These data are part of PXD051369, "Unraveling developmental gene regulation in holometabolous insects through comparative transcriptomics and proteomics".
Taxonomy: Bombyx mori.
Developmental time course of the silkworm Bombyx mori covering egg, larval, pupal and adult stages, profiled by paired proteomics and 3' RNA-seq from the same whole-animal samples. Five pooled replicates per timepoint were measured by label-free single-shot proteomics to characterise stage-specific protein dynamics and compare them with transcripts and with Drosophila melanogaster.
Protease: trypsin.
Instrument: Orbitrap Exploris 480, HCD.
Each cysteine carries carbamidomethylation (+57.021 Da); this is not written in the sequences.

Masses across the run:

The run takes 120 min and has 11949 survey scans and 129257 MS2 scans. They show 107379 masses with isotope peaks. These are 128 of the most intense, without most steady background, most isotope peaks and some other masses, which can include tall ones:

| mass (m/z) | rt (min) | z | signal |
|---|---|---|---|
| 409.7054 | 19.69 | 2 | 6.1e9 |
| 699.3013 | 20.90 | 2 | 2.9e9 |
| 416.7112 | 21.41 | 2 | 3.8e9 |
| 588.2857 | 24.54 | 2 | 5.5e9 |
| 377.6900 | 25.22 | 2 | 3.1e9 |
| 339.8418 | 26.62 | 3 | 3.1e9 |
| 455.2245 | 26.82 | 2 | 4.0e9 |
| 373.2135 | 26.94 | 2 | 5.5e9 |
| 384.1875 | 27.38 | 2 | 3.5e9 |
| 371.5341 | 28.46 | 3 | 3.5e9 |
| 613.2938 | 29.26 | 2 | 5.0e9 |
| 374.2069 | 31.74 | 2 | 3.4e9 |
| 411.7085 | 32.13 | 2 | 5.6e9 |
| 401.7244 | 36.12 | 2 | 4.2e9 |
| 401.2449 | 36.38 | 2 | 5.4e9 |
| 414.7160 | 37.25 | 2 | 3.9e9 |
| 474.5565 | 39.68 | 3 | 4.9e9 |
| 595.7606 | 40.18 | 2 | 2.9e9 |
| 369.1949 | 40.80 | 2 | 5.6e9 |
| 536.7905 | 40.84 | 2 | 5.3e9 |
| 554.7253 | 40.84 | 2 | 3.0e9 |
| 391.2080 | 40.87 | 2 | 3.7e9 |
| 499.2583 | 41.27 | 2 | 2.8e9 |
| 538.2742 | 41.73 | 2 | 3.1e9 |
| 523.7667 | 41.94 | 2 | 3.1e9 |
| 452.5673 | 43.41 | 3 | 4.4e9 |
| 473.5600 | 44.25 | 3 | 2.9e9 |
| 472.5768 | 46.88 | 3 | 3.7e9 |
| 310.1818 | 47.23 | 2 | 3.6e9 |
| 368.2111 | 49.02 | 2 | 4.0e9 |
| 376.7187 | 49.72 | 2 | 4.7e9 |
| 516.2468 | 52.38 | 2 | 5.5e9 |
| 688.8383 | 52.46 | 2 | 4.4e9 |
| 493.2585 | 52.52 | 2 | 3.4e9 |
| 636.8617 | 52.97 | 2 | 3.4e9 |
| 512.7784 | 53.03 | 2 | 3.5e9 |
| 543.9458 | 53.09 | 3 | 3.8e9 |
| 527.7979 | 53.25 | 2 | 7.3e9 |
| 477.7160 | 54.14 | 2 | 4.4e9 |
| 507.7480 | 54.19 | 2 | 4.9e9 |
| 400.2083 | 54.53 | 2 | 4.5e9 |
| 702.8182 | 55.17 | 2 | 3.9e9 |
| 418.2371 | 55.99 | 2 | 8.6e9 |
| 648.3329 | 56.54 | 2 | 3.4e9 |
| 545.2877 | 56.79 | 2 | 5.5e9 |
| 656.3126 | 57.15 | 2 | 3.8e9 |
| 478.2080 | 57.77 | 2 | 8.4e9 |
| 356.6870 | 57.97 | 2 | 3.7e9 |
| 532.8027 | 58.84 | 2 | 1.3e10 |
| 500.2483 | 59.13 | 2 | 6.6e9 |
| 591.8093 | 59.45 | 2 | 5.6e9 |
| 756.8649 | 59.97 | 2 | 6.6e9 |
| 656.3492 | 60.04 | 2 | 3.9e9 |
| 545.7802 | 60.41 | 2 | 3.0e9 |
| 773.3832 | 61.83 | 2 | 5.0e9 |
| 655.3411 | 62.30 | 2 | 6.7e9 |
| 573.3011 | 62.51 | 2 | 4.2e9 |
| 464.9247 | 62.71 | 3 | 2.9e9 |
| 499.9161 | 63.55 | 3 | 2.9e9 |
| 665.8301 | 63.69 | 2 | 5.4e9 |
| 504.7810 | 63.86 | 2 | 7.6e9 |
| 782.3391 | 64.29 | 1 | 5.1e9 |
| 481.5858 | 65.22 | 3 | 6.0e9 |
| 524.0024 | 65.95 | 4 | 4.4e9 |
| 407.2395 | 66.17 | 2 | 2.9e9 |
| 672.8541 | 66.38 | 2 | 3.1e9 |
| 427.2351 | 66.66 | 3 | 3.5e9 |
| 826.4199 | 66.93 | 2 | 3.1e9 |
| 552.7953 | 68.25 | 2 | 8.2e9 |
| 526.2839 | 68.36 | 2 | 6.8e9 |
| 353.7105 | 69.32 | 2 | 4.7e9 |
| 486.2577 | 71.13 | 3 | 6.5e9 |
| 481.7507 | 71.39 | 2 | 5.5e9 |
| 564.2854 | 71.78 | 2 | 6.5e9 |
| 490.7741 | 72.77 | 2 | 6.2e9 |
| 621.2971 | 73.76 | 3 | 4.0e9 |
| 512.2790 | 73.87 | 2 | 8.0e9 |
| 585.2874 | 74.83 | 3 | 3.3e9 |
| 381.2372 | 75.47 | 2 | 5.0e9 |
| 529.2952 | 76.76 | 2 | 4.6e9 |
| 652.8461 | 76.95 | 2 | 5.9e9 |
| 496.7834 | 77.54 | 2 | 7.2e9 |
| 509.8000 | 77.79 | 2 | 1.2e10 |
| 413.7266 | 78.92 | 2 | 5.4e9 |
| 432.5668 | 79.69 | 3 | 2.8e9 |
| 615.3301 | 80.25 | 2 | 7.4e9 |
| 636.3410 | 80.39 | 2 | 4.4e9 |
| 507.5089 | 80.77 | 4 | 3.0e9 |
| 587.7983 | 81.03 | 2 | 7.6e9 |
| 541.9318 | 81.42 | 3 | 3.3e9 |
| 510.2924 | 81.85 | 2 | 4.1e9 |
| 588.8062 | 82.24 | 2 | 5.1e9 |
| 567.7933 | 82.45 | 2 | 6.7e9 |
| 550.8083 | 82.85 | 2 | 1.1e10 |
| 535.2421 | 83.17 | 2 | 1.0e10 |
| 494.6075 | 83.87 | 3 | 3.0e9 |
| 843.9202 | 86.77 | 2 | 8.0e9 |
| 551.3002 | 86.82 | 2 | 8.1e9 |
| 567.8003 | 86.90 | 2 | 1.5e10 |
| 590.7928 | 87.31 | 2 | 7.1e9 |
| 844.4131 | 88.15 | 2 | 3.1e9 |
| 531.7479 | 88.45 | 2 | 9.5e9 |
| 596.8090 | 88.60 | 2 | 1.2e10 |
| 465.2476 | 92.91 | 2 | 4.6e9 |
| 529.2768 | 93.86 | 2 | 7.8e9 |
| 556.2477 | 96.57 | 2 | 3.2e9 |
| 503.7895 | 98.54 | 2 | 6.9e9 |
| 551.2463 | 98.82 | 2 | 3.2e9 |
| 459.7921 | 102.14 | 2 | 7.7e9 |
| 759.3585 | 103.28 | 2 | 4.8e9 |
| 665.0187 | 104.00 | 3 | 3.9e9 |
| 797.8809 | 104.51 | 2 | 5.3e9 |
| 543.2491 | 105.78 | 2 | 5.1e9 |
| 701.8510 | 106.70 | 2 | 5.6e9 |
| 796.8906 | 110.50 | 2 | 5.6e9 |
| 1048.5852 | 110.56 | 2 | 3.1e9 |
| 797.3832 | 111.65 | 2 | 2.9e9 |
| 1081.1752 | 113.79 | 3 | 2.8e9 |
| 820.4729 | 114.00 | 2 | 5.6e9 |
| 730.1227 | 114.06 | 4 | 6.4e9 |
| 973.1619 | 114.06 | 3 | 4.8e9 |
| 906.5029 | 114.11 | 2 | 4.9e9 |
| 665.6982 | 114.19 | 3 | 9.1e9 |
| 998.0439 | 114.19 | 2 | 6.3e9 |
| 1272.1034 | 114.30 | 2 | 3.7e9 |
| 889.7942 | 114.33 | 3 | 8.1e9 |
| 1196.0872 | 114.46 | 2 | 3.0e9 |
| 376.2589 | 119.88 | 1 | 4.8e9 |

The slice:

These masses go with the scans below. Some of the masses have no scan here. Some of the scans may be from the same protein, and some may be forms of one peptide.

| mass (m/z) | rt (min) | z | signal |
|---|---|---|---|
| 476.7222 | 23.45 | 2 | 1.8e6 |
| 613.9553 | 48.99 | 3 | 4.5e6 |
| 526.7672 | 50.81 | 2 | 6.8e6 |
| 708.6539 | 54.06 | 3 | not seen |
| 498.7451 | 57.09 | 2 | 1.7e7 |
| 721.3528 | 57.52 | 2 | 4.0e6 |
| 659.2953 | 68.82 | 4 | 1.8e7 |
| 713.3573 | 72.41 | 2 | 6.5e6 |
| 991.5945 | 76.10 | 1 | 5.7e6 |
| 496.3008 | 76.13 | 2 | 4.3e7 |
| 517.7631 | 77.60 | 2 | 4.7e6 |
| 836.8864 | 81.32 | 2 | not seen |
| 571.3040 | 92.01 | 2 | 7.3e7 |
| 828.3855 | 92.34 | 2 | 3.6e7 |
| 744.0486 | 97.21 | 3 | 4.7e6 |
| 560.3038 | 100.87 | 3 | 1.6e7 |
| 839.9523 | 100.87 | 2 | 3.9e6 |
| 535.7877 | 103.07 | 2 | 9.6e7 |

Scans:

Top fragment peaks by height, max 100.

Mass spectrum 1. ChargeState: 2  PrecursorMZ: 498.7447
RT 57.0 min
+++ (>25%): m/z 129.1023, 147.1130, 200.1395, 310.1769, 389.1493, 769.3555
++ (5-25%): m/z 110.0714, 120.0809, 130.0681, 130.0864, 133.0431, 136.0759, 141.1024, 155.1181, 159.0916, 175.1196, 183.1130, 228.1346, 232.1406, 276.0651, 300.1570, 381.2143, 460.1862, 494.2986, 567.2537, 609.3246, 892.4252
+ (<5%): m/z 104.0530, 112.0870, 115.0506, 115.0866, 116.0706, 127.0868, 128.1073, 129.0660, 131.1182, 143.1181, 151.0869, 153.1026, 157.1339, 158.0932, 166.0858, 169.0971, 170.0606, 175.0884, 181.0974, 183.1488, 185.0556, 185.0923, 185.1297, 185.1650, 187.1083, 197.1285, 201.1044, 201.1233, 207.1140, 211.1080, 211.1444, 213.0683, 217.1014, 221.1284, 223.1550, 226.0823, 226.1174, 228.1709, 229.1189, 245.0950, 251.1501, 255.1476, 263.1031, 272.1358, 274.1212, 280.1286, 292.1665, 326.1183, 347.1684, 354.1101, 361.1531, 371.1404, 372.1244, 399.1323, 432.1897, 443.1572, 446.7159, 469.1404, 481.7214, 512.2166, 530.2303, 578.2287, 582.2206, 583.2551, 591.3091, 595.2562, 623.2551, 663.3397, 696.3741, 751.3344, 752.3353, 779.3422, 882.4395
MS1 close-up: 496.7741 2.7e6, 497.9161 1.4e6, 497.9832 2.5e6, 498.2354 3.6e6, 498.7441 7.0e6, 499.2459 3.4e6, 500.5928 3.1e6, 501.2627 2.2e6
Suggested sequence: NICDLAYK
Assignment confidence: 50%
Alternatives: NLCDLAYK (confidence 50%)
Source protein: 30K protein 9 (692452, H9J4M5)
Interpreted peaks (best match): 147.1130 [y1], 310.1769 [y2], 381.2143 [y3], 494.2986 [y4], 609.3246 [y5], 769.3555 [y6], 882.4395 [y7], 228.1346 [b2], 129.1023 [y1-H2O], 130.0864 [y1-NH3], 292.1665 [y2-H2O], 591.3091 [y5-H2O], 752.3353 [y6-NH3], 211.1080 [b2-NH3], 371.1404 [b3-NH3], 200.1395 [a2], 157.1339 [internal LA-CO], 185.1297 [internal LA], 201.1233 [internal DL-CO], 229.1189 [internal DL], 274.1212 [internal IC], 276.0651 [internal CD], 300.1570 [internal DLA], 389.1493 [internal ICD], 460.1862 [internal CDLA], 133.0431 [C(cam) immonium], 136.0759 [Y immonium]

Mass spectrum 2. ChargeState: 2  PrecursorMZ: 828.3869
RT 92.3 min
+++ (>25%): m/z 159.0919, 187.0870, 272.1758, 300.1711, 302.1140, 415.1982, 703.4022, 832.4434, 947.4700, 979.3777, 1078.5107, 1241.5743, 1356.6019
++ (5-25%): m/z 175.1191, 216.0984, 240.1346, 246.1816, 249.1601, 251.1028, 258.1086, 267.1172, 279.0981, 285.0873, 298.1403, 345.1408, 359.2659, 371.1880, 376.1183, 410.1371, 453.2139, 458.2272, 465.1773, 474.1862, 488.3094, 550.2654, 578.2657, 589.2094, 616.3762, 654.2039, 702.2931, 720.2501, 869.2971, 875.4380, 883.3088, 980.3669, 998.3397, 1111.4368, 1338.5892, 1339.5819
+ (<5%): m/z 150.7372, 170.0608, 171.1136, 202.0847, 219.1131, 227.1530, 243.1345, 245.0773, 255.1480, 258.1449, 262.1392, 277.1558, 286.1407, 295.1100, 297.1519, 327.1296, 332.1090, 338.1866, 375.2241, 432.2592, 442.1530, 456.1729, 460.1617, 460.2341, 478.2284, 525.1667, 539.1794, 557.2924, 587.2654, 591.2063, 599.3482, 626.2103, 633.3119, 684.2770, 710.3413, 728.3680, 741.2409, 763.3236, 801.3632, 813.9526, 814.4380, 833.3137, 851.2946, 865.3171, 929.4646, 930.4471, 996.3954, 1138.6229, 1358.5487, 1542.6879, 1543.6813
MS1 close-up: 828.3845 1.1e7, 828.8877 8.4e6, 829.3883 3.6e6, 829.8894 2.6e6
Suggested sequence: LWDYMDESQEIVK
Assignment confidence: 99%
Source protein: 30K protein 9 (692452, H9J4M5)
Interpreted peaks: 246.1816 [y2], 359.2659 [y3], 488.3094 [y4], 703.4022 [y6], 832.4434 [y7], 947.4700 [y8], 1078.5107 [y9], 1241.5743 [y10], 1356.6019 [y11], 1542.6879 [y12], 300.1711 [b2], 415.1982 [b3], 578.2657 [b4], 814.4380 [y7-H2O], 929.4646 [y8-H2O], 930.4471 [y8-NH3], 1338.5892 [y11-H2O], 1339.5819 [y11-NH3], 763.3236 [y12-NH3++], 272.1758 [a2], 550.2654 [a4], 216.0984 [internal SQ], 243.1345 [internal EI], 245.0773 [internal DE], 251.1028 [internal DY-CO], 258.1086 [internal QE], 267.1172 [internal YM-CO], 279.0981 [internal DY], 295.1100 [internal YM], 302.1140 [internal WD], 327.1296 [internal ESQ-H2O], 332.1090 [internal DES], 345.1408 [internal ESQ], 376.1183 [internal MDE], 410.1371 [internal DYM], 458.2272 [internal SQEI], 465.1773 [internal WDY], 474.1862 [internal ESQE], 525.1667 [internal DYMD], 539.1794 [internal YMDE], 159.0919 [W immonium], 1543.6813 [y12 13C]

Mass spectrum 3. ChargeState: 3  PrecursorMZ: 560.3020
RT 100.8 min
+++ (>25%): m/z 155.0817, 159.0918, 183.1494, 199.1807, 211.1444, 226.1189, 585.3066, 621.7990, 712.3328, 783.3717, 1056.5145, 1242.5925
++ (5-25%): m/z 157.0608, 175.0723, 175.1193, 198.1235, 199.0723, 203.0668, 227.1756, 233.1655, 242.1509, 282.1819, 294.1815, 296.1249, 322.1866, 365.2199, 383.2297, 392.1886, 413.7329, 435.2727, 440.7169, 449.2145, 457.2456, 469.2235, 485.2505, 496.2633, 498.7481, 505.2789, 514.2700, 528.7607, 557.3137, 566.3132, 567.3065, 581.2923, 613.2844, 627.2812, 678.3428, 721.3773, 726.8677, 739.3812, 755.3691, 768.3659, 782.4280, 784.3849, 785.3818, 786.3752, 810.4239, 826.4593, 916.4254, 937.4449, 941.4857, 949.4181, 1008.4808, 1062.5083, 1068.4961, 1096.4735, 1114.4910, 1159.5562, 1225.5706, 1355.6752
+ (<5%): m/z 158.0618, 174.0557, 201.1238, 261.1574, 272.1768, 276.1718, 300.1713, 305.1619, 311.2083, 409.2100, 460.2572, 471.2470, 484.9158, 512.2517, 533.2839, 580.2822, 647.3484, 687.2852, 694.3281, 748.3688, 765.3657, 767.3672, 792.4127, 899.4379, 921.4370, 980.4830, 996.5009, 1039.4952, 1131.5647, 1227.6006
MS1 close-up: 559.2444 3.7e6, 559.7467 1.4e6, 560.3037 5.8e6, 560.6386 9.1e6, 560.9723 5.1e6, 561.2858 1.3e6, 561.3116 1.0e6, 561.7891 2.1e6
Suggested sequence: LIPLWDDNRVYFK
Assignment confidence: 99%
Source protein: 30K protein 9 (692452, H9J4M5)
Interpreted peaks: 294.1815 [y2], 457.2456 [y3], 826.4593 [y6], 413.7329 [y6++], 941.4857 [y7], 471.2470 [y7++], 1056.5145 [y8], 528.7607 [y8++], 1242.5925 [y9], 621.7990 [y9++], 1355.6752 [y10], 678.3428 [y10++], 726.8677 [y11++], 484.9158 [y11+++], 227.1756 [b2], 276.1718 [y2-H2O], 1039.4952 [y8-NH3], 1225.5706 [y9-NH3], 613.2844 [y9-NH3++], 199.1807 [a2], 485.2505 [internal DNRV], 512.2517 [internal PLWD], 533.2839 [internal NRVY], 566.3132 [internal RVYF], 627.2812 [internal PLWDD], 159.0918 [W immonium]

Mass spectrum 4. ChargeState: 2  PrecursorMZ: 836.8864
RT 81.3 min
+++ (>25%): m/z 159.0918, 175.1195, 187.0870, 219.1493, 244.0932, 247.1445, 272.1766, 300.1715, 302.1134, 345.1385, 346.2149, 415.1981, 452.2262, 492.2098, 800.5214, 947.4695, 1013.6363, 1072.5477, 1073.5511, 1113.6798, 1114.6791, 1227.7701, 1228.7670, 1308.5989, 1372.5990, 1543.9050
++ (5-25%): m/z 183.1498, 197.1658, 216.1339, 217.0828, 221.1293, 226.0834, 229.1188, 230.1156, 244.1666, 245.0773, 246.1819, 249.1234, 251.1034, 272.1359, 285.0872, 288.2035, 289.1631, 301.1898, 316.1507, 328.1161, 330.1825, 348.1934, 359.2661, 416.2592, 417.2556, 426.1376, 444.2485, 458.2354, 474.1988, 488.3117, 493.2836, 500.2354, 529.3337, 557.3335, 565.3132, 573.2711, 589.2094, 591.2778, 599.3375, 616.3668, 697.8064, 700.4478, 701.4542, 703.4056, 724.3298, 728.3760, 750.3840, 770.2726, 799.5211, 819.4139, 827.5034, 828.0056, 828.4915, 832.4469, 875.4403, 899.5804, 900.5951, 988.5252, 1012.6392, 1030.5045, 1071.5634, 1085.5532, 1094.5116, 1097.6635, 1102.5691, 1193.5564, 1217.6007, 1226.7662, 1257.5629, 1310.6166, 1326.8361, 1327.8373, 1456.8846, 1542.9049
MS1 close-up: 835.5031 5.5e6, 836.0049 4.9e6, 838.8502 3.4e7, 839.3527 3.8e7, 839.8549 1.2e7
Suggested sequence: LWDYM[Oxidation]DESQEIVK with an M+1 precursor
Assignment confidence: 99%
Source protein: 30K protein 9 (692452, H9J4M5)
Interpreted peaks: 246.1819 [y2], 359.2661 [y3], 488.3117 [y4], 616.3668 [y5], 703.4056 [y6], 832.4469 [y7], 947.4695 [y8], 1094.5116 [y9], 1257.5629 [y10], 1372.5990 [y11], 300.1715 [b2], 415.1981 [b3], 599.3375 [y5-NH3], 1030.5045 [y9-CH4SO], 1308.5989 [y11-CH4SO], 272.1766 [a2], 159.0918 [W immonium]

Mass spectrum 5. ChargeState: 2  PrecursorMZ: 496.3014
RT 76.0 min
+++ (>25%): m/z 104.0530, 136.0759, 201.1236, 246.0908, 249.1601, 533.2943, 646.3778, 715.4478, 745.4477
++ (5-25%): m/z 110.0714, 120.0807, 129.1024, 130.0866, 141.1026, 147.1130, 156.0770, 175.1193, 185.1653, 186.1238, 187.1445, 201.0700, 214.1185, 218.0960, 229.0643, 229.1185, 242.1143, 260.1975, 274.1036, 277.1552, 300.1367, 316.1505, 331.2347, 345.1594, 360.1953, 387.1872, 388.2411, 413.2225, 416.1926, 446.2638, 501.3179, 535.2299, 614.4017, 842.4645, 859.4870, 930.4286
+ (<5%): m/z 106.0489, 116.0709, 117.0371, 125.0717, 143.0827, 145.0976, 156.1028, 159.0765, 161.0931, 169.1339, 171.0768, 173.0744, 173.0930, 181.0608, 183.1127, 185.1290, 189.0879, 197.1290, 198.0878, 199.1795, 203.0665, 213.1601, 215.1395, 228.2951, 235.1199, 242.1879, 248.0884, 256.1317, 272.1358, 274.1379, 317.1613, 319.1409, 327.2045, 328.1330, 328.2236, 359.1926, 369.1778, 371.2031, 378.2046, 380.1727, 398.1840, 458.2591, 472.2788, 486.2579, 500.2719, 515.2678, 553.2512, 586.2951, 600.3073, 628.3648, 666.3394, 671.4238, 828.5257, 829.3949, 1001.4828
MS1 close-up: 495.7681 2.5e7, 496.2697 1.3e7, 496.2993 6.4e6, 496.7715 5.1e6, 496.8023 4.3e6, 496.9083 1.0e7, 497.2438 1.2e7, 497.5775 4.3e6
Suggested sequence: YITIIVNR
Assignment confidence: 95%
Source protein: 30K protein 9 (692452, H9J4M5)
Interpreted peaks: 175.1193 [y1], 501.3179 [y4], 614.4017 [y5], 715.4478 [y6], 828.5257 [y7], 277.1552 [b2], 378.2046 [b3], 272.1358 [y2-NH3], 371.2031 [y3-NH3], 360.1953 [b3-H2O], 249.1601 [a2], 136.0759 [Y immonium]
Another precursor seems to contribute: MNVLSDALK, charge 2, m/z 495.77; its peaks: 147.1130 [y1], 246.0908 [b2], 260.1975 [y2], 331.2347 [y3], 345.1594 [b3], 446.2638 [y4], 533.2943 [y5], 646.3778 [y6], 745.4477 [y7], 859.4870 [y8]

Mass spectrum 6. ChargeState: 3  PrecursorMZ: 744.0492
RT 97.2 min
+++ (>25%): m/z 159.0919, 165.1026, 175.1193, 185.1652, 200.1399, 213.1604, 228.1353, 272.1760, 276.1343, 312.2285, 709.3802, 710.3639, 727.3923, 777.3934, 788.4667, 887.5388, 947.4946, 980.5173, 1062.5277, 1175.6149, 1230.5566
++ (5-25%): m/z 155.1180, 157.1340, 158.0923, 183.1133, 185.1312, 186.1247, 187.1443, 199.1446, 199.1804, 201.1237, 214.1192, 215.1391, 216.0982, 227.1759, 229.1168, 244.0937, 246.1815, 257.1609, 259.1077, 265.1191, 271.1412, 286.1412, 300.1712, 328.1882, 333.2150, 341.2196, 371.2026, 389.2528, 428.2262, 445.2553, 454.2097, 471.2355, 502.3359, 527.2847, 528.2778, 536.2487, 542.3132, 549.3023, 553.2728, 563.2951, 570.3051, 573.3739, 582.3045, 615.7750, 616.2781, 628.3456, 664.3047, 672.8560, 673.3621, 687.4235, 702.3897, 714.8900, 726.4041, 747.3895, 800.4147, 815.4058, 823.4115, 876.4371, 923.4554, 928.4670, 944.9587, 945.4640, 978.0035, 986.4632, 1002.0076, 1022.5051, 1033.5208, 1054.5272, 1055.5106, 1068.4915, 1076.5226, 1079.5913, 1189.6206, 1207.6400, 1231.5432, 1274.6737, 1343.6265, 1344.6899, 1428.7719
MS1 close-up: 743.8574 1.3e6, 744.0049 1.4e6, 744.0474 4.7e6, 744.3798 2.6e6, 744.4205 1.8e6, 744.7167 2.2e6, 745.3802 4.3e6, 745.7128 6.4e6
Suggested sequence: YPIHAPSGYEDIVTNAIITR
Assignment confidence: 90%
Source protein: 30K protein 9 (692452, H9J4M5)
Interpreted peaks: 175.1193 [y1], 389.2528 [y3], 502.3359 [y4], 573.3739 [y5], 687.4235 [y6], 788.4667 [y7], 887.5388 [y8], 582.3045 [b5], 823.4115 [b8], 986.4632 [b9], 1230.5566 [b11], 615.7750 [b11++], 1343.6265 [b12], 978.0035 [b18++], 158.0923 [y1-NH3], 186.1247 [y3-H2O++], 616.2781 [b11++ 13C]

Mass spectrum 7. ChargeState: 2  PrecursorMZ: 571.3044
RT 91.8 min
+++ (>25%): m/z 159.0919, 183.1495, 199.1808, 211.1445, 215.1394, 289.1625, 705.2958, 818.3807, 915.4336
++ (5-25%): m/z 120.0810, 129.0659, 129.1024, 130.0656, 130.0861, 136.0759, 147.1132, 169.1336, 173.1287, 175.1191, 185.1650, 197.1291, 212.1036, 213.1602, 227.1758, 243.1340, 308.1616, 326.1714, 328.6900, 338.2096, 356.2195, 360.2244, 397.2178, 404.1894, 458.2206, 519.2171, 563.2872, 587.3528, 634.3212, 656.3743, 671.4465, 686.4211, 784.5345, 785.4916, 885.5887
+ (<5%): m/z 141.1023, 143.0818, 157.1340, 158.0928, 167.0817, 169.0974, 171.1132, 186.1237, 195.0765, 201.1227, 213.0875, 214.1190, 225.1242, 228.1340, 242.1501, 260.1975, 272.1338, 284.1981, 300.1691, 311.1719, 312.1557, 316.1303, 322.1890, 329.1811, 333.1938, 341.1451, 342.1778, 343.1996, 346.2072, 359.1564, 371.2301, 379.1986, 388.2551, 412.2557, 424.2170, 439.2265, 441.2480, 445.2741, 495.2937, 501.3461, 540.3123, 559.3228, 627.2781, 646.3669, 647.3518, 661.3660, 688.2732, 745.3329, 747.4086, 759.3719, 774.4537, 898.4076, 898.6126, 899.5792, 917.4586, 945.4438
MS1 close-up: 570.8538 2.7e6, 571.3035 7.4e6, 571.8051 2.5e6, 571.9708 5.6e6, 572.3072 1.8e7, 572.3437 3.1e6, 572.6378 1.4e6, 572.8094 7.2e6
Relative to scan 3, the neutral mass is about 537.29 Da lighter. The peaks in common include scan 3's b2. Shifted by that mass: that scan's y6 to 289.1625 (y2 here), y7 to 404.1894 (y3 here), y8 to 519.2171 (y4 here), y9 to 705.2958 (y5 here), y10 to 818.3807 (y6 here).
Suggested sequence: LIPLWDDNR
Assignment confidence: 99%
Source protein: 30K protein 9 (692452, H9J4M5)
Interpreted peaks: 175.1191 [y1], 289.1625 [y2], 404.1894 [y3], 519.2171 [y4], 705.2958 [y5], 818.3807 [y6], 915.4336 [y7], 458.2206 [y7++], 227.1758 [b2], 158.0928 [y1-NH3], 272.1338 [y2-NH3], 688.2732 [y5-NH3], 898.4076 [y7-NH3], 199.1808 [a2], 627.2781 [internal PLWDD], 159.0919 [W immonium]
Another precursor seems to contribute: ELLVVGGINVK, charge 2, m/z 570.85; its peaks: 147.1132 [y1], 243.1340 [b2], 356.2195 [b3], 360.2244 [y3], 587.3528 [y6], 686.4211 [y7], 785.4916 [y8]

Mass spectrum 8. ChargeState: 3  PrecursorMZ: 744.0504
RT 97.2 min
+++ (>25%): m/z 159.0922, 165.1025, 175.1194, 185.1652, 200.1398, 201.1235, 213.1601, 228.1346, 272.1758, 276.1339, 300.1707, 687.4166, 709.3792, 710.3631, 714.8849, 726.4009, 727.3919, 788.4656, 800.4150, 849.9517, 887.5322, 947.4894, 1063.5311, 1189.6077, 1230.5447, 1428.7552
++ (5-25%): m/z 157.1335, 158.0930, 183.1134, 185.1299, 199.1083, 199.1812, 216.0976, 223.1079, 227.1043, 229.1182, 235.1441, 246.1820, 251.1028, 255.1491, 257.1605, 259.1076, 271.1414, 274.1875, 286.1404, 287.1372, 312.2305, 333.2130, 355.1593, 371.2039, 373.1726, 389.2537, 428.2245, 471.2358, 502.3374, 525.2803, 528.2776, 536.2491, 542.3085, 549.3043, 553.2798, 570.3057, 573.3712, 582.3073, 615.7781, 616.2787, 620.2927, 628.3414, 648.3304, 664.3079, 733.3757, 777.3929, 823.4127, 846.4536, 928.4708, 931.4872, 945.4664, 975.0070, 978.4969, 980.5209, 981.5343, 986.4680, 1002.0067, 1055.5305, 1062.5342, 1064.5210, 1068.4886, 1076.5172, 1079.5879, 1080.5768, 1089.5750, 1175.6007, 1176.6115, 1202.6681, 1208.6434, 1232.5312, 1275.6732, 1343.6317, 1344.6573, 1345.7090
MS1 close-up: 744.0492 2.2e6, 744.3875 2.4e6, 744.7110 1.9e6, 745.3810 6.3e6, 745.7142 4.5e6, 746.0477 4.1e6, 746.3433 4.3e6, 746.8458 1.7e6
Same precursor as scan 6 and at about the same time. The peaks in common include that scan's b12, y1, y3, y4, y5, y6, y7 and y8.
Suggested sequence: YPIHAPSGYEDIVTNAIITR
Assignment confidence: 90%
Source protein: 30K protein 9 (692452, H9J4M5)
Interpreted peaks: 175.1194 [y1], 389.2537 [y3], 502.3374 [y4], 573.3712 [y5], 687.4166 [y6], 788.4656 [y7], 887.5322 [y8], 582.3073 [b5], 823.4127 [b8], 986.4680 [b9], 1230.5447 [b11], 615.7781 [b11++], 1343.6317 [b12], 158.0930 [y1-NH3], 287.1372 [internal TNA], 616.2787 [b11++ 13C]

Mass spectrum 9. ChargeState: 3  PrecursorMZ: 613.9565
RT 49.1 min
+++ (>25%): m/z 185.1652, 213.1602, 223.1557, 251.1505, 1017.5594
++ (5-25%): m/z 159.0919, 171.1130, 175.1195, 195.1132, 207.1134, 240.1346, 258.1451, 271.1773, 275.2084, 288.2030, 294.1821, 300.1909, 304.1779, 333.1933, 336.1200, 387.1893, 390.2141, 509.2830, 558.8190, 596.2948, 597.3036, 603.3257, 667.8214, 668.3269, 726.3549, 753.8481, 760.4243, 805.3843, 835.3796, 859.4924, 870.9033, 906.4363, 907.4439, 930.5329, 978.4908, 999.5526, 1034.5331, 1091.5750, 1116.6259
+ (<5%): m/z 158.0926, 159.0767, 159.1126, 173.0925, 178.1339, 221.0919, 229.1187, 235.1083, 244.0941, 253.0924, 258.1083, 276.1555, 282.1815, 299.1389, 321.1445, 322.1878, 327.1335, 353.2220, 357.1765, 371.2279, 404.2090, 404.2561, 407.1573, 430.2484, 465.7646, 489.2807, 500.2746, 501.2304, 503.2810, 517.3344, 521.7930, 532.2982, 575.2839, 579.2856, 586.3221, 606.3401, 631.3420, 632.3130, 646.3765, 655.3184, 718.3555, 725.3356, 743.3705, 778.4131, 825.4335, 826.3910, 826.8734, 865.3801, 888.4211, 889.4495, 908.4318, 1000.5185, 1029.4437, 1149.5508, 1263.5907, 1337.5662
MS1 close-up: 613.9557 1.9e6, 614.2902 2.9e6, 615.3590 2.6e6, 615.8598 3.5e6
Suggested sequence: VAYGDANDKTSDNVGWK
Assignment confidence: 99%
Source protein: 30K protein 9 (692452, H9J4M5)
Interpreted peaks: 333.1933 [y2], 390.2141 [y3], 489.2807 [y4], 603.3257 [y5], 718.3555 [y6], 805.3843 [y7], 906.4363 [y8], 1034.5331 [y9], 1149.5508 [y10], 575.2839 [y10++], 1263.5907 [y11], 632.3130 [y11++], 667.8214 [y12++], 725.3356 [y13++], 753.8481 [y14++], 835.3796 [y15++], 870.9033 [y16++], 171.1130 [b2], 888.4211 [y8-H2O], 826.8734 [y15-NH3++], 159.0919 [W immonium], 668.3269 [y12++ 13C], 907.4439 [y8 13C]
Another precursor seems to contribute: HLAEFGAVQEK, charge 2, m/z 614.82; its peaks: 251.1505 [b2], 276.1555 [y2], 322.1878 [b3], 503.2810 [y4], 631.3420 [y6], 655.3184 [b6], 726.3549 [b7], 778.4131 [y7], 825.4335 [b8], 978.4908 [y9], 1091.5750 [y10]

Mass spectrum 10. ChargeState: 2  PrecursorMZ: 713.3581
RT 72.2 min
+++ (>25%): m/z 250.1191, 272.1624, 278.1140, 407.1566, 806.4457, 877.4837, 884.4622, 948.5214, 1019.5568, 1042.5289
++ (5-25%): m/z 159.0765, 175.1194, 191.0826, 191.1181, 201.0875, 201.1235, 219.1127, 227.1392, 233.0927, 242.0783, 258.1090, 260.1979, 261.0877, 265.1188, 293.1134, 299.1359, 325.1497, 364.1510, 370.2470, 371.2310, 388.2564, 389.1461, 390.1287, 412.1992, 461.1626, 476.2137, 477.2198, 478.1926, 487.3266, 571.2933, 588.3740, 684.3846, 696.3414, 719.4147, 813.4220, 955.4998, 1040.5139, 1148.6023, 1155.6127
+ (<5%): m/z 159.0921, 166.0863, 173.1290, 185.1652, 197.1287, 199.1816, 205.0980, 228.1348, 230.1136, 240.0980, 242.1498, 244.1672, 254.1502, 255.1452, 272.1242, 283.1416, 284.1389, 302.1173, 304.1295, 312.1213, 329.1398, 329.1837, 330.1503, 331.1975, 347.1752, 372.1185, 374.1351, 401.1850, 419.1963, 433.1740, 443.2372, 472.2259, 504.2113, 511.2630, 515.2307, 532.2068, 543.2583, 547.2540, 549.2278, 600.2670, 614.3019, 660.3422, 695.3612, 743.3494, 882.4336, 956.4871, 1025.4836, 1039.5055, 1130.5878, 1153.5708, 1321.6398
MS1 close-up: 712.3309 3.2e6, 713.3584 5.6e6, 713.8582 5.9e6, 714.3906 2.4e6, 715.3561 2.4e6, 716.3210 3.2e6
Suggested sequence: NYEAAASMTVQLK
Assignment confidence: 99%
Source protein: 30K protein 9 (692452, H9J4M5)
Interpreted peaks: 260.1979 [y2], 388.2564 [y3], 487.3266 [y4], 588.3740 [y5], 719.4147 [y6], 806.4457 [y7], 877.4837 [y8], 948.5214 [y9], 1019.5568 [y10], 1148.6023 [y11], 278.1140 [b2], 407.1566 [b3], 478.1926 [b4], 549.2278 [b5], 370.2470 [y3-H2O], 371.2310 [y3-NH3], 1130.5878 [y11-H2O], 261.0877 [b2-NH3], 389.1461 [b3-H2O], 390.1287 [b3-NH3], 532.2068 [b5-NH3], 250.1191 [a2], 159.0765 [internal AS], 173.1290 [internal TV-CO], 201.0875 [internal EA], 201.1235 [internal TV], 228.1348 [internal VQ], 230.1136 [internal AAS], 242.1498 [internal QL], 265.1188 [internal YE-CO], 272.1242 [internal EAA], 293.1134 [internal YE], 329.1837 [internal TVQ], 364.1510 [internal YEA], 419.1963 [internal SMTV]

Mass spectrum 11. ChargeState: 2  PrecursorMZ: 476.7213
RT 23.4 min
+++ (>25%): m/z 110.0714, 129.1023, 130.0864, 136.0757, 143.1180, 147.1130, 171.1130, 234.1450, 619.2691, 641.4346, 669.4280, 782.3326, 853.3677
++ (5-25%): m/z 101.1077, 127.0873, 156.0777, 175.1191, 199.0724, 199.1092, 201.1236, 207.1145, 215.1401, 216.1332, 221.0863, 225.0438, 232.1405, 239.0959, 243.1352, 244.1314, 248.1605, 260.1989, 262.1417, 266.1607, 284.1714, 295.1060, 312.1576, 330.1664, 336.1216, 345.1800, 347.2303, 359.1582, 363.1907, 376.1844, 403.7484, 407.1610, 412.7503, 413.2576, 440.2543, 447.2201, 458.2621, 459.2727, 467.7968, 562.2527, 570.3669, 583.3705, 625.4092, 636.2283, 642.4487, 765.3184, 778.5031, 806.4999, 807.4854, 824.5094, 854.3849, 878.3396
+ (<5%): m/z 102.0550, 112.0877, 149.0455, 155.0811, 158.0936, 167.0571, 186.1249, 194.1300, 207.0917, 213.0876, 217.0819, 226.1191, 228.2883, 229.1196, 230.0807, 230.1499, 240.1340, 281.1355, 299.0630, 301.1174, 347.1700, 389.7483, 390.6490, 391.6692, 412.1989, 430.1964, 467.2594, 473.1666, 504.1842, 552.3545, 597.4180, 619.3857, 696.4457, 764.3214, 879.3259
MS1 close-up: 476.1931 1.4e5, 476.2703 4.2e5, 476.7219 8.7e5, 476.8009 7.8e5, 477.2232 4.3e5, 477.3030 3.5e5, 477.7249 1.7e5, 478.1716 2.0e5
Relative to scan 9, the neutral mass is about 887.42 Da lighter. Shared peaks include that scan's b2. Shifted by that mass, divided by the ion's charge: scan 9's y9 to 147.1130 (y1 here), y15++ to 391.6692 (y7++ here).
Suggested sequence: VAYGDANDK
Assignment confidence: 99%
Source protein: 30K protein 9 (692452, H9J4M5)
Interpreted peaks: 147.1130 [y1], 262.1417 [y2], 376.1844 [y3], 447.2201 [y4], 562.2527 [y5], 619.2691 [y6], 782.3326 [y7], 391.6692 [y7++], 853.3677 [y8], 171.1130 [b2], 129.1023 [y1-H2O], 130.0864 [y1-NH3], 244.1314 [y2-H2O], 359.1582 [y3-NH3], 430.1964 [y4-NH3], 764.3214 [y7-H2O], 143.1180 [a2], 301.1174 [internal DAN], 336.1216 [internal YGD], 101.1077 [K immonium], 136.0757 [Y immonium]

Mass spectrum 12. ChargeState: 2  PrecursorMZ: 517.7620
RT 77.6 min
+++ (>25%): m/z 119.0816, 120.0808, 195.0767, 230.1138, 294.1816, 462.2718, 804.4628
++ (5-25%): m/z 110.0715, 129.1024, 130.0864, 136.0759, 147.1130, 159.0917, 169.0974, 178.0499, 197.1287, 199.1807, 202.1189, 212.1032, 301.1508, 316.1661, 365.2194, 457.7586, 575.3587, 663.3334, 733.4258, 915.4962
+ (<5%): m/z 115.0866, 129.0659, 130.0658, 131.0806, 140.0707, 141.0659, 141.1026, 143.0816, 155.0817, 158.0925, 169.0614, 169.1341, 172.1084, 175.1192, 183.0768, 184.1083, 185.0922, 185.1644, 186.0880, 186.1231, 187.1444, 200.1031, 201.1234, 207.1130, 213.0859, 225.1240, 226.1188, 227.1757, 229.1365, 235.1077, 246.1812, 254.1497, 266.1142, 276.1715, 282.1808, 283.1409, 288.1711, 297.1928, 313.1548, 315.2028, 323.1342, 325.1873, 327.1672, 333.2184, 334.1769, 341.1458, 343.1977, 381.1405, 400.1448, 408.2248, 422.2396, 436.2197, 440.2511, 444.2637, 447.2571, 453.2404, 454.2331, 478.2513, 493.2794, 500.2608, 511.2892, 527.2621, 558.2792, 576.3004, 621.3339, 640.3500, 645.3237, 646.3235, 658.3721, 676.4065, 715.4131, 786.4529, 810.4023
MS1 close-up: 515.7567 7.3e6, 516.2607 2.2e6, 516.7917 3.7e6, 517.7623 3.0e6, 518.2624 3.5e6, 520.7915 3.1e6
Suggested sequence: [Gln->pyro-Glu]-QIFSENSVK
Assignment confidence: 99%
Source protein: 30K protein 9 (692452, H9J4M5)
Interpreted peaks: 147.1130 [y1], 246.1812 [y2], 447.2571 [y4], 576.3004 [y5], 663.3334 [y6], 810.4023 [y7], 225.1240 [b2], 129.1024 [y1-H2O], 130.0864 [y1-NH3], 315.2028 [y3-H2O], 645.3237 [y6-H2O], 453.2404 [y8-H2O++], 207.1130 [b2-H2O], 197.1287 [a2], 120.0808 [F immonium]

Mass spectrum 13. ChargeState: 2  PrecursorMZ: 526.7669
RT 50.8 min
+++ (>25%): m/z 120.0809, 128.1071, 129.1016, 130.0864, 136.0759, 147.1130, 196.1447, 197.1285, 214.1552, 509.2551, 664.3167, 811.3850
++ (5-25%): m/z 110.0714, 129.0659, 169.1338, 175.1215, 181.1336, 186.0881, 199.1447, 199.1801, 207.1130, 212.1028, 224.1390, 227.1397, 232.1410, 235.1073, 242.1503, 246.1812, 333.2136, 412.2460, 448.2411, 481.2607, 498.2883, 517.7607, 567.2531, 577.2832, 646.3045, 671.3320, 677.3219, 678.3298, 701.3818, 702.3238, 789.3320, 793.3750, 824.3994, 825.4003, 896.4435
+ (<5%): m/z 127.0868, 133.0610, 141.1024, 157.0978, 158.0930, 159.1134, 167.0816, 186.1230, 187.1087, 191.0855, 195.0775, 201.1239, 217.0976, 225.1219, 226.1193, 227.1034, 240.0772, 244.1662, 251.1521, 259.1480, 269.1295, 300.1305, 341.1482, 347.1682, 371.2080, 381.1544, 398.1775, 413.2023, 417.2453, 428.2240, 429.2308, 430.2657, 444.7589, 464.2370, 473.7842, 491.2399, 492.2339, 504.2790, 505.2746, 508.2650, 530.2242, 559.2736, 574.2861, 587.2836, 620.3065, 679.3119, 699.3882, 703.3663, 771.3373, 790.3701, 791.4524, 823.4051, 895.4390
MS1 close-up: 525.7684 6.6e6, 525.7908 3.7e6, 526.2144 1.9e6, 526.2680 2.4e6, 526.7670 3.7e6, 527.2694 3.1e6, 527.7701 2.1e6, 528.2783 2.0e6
Suggested sequence: QIFSEN[Deamidated]SVK
Assignment confidence: 99%
Source protein: 30K protein 9 (692452, H9J4M5)
Interpreted peaks: 147.1130 [y1], 246.1812 [y2], 333.2136 [y3], 448.2411 [y4], 577.2832 [y5], 664.3167 [y6], 811.3850 [y7], 242.1503 [b2], 129.1016 [y1-H2O], 130.0864 [y1-NH3], 559.2736 [y5-H2O], 646.3045 [y6-H2O], 793.3750 [y7-H2O], 224.1390 [b2-H2O], 225.1219 [b2-NH3], 371.2080 [b3-H2O], 587.2836 [b5-H2O], 214.1552 [a2], 517.7607 [precursor-H2O++], 120.0809 [F immonium]

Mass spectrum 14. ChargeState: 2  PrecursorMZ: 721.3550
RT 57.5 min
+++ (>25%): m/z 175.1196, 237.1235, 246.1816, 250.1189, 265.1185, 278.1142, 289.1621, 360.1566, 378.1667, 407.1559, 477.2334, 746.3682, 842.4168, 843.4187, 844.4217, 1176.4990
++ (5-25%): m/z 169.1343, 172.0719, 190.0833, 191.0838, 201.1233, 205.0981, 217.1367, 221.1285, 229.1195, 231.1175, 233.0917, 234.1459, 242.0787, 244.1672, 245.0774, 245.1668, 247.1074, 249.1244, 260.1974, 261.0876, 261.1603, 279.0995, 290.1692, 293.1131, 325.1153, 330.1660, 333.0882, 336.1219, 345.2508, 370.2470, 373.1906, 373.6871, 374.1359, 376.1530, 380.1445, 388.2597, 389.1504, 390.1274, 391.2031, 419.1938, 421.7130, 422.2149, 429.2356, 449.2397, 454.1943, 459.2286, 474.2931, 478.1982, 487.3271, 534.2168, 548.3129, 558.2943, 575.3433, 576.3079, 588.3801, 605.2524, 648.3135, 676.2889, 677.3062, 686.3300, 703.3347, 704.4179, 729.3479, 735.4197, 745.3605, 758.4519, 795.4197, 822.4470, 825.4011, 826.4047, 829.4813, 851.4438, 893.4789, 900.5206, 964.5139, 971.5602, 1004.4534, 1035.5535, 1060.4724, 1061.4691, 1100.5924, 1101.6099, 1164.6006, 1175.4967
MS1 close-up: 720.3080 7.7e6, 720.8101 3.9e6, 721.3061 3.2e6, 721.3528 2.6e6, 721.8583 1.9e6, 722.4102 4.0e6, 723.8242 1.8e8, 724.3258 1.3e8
Relative to scan 10, this peptide measures about 15.99 Da heavier. Recurring here: scan 10's b2, b3, b4, y2, y3, y4 and y5. Shifted by that mass: that scan's y6 to 735.4197, y7 to 822.4470, y8 to 893.4789, y9 to 964.5139, y10 to 1035.5535.
Suggested sequence: NYEAAASM[Oxidation]TVQLK
Assignment confidence: 99%
Source protein: 30K protein 9 (692452, H9J4M5)
Interpreted peaks: 260.1974 [y2], 388.2597 [y3], 487.3271 [y4], 588.3801 [y5], 735.4197 [y6], 822.4470 [y7], 893.4789 [y8], 964.5139 [y9], 1035.5535 [y10], 1164.6006 [y11], 278.1142 [b2], 407.1559 [b3], 478.1982 [b4], 370.2470 [y3-H2O], 829.4813 [y8-CH4SO], 900.5206 [y9-CH4SO], 971.5602 [y10-CH4SO], 261.0876 [b2-NH3], 389.1504 [b3-H2O], 390.1274 [b3-NH3], 250.1189 [a2]

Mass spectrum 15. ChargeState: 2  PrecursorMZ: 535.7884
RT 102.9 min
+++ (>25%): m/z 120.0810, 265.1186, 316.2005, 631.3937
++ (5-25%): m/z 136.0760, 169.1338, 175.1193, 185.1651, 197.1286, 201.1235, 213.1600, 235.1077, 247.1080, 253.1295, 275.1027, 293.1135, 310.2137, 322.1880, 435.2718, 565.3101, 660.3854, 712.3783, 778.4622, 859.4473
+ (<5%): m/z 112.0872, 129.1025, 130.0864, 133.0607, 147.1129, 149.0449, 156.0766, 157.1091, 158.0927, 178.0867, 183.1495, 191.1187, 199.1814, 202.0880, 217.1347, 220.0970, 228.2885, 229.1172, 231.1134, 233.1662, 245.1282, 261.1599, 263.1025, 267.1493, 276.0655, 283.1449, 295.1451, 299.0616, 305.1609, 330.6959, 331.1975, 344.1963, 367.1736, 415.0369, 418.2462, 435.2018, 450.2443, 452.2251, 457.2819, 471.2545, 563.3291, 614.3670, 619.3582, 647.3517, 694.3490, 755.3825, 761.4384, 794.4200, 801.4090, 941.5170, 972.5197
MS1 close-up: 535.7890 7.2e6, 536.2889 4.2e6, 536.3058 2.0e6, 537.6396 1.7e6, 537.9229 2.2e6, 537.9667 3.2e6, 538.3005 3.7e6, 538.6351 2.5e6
Suggested sequence: EYFPVIFR
Assignment confidence: 99%
Source protein: 30K protein 9 (692452, H9J4M5)
Interpreted peaks: 175.1193 [y1], 322.1880 [y2], 435.2718 [y3], 631.3937 [y5], 316.2005 [y5++], 778.4622 [y6], 941.5170 [y7], 293.1135 [b2], 157.1091 [y1-H2O], 158.0927 [y1-NH3], 305.1609 [y2-NH3], 418.2462 [y3-NH3], 614.3670 [y5-NH3], 761.4384 [y6-NH3], 275.1027 [b2-H2O], 265.1186 [a2], 169.1338 [internal PV-CO], 185.1651 [internal VI-CO], 197.1286 [internal PV], 213.1600 [internal VI], 217.1347 [internal FP-CO], 233.1662 [internal IF-CO], 245.1282 [internal FP], 261.1599 [internal IF], 310.2137 [internal PVI], 344.1963 [internal FPV], 457.2819 [internal FPVI], 112.0872 [R-NH3 immonium], 120.0810 [F immonium], 136.0760 [Y immonium]

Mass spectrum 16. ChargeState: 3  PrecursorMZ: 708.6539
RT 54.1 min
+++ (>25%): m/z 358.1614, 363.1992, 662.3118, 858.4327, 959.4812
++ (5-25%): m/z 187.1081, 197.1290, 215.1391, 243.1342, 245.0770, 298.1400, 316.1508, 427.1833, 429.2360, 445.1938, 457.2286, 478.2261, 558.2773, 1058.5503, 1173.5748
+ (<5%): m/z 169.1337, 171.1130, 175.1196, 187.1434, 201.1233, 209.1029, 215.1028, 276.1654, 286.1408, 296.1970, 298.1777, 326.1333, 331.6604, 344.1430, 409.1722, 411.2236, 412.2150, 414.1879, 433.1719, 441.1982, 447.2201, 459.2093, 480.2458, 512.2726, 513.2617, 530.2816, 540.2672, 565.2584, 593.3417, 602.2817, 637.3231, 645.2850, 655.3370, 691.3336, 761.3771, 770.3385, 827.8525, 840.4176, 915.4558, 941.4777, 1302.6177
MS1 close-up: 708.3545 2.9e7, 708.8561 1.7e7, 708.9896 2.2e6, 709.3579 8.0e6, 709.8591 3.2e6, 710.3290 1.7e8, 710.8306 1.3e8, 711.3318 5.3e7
Suggested sequence: LGDALDSDNDRVAYGDANDK
Assignment confidence: 90%
Source protein: 30K protein 9 (692452, H9J4M5)
Interpreted peaks: 447.2201 [y4], 770.3385 [y14++], 827.8525 [y15++], 171.1130 [b2], 286.1408 [b3]

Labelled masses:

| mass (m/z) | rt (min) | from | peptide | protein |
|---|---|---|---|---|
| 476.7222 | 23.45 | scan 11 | VAYGDANDK | 30K protein 9 (H9J4M5) |
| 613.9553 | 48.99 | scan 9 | VAYGDANDKTSDNVGWK | 30K protein 9 (H9J4M5) |
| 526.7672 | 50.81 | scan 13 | QIFSEN[Deamidated]SVK | 30K protein 9 (H9J4M5) |
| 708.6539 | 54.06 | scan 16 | LGDALDSDNDRVAYGDANDK | 30K protein 9 (H9J4M5) |
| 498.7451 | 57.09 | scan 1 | NICDLAYK (I or L uncertain) | 30K protein 9 (H9J4M5) |
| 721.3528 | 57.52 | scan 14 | NYEAAASM[Oxidation]TVQLK | 30K protein 9 (H9J4M5) |
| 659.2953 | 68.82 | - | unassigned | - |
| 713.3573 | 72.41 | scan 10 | NYEAAASMTVQLK | 30K protein 9 (H9J4M5) |
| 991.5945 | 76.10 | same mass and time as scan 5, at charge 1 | YITIIVNR | 30K protein 9 (H9J4M5) |
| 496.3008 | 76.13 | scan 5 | YITIIVNR | 30K protein 9 (H9J4M5) |
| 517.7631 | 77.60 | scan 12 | [Gln->pyro-Glu]-QIFSENSVK | 30K protein 9 (H9J4M5) |
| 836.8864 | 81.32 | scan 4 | LWDYM[Oxidation]DESQEIVK with an M+1 precursor | 30K protein 9 (H9J4M5) |
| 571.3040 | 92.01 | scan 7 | LIPLWDDNR | 30K protein 9 (H9J4M5) |
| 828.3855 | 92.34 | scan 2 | LWDYMDESQEIVK | 30K protein 9 (H9J4M5) |
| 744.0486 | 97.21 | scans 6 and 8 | YPIHAPSGYEDIVTNAIITR | 30K protein 9 (H9J4M5) |
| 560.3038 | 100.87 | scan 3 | LIPLWDDNRVYFK | 30K protein 9 (H9J4M5) |
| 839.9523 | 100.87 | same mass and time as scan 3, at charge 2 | LIPLWDDNRVYFK | 30K protein 9 (H9J4M5) |
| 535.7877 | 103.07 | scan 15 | EYFPVIFR | 30K protein 9 (H9J4M5) |

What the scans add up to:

- Scans 1, 2, 3, 4, 5, 6, 7, 8, 9, 10, 11, 12, 13, 14, 15 and 16: 12 peptides of 30K protein 9 (692452, H9J4M5). These scans cover residues 26-58, 65-72, 80-117 and 129-169 of its 266 residues.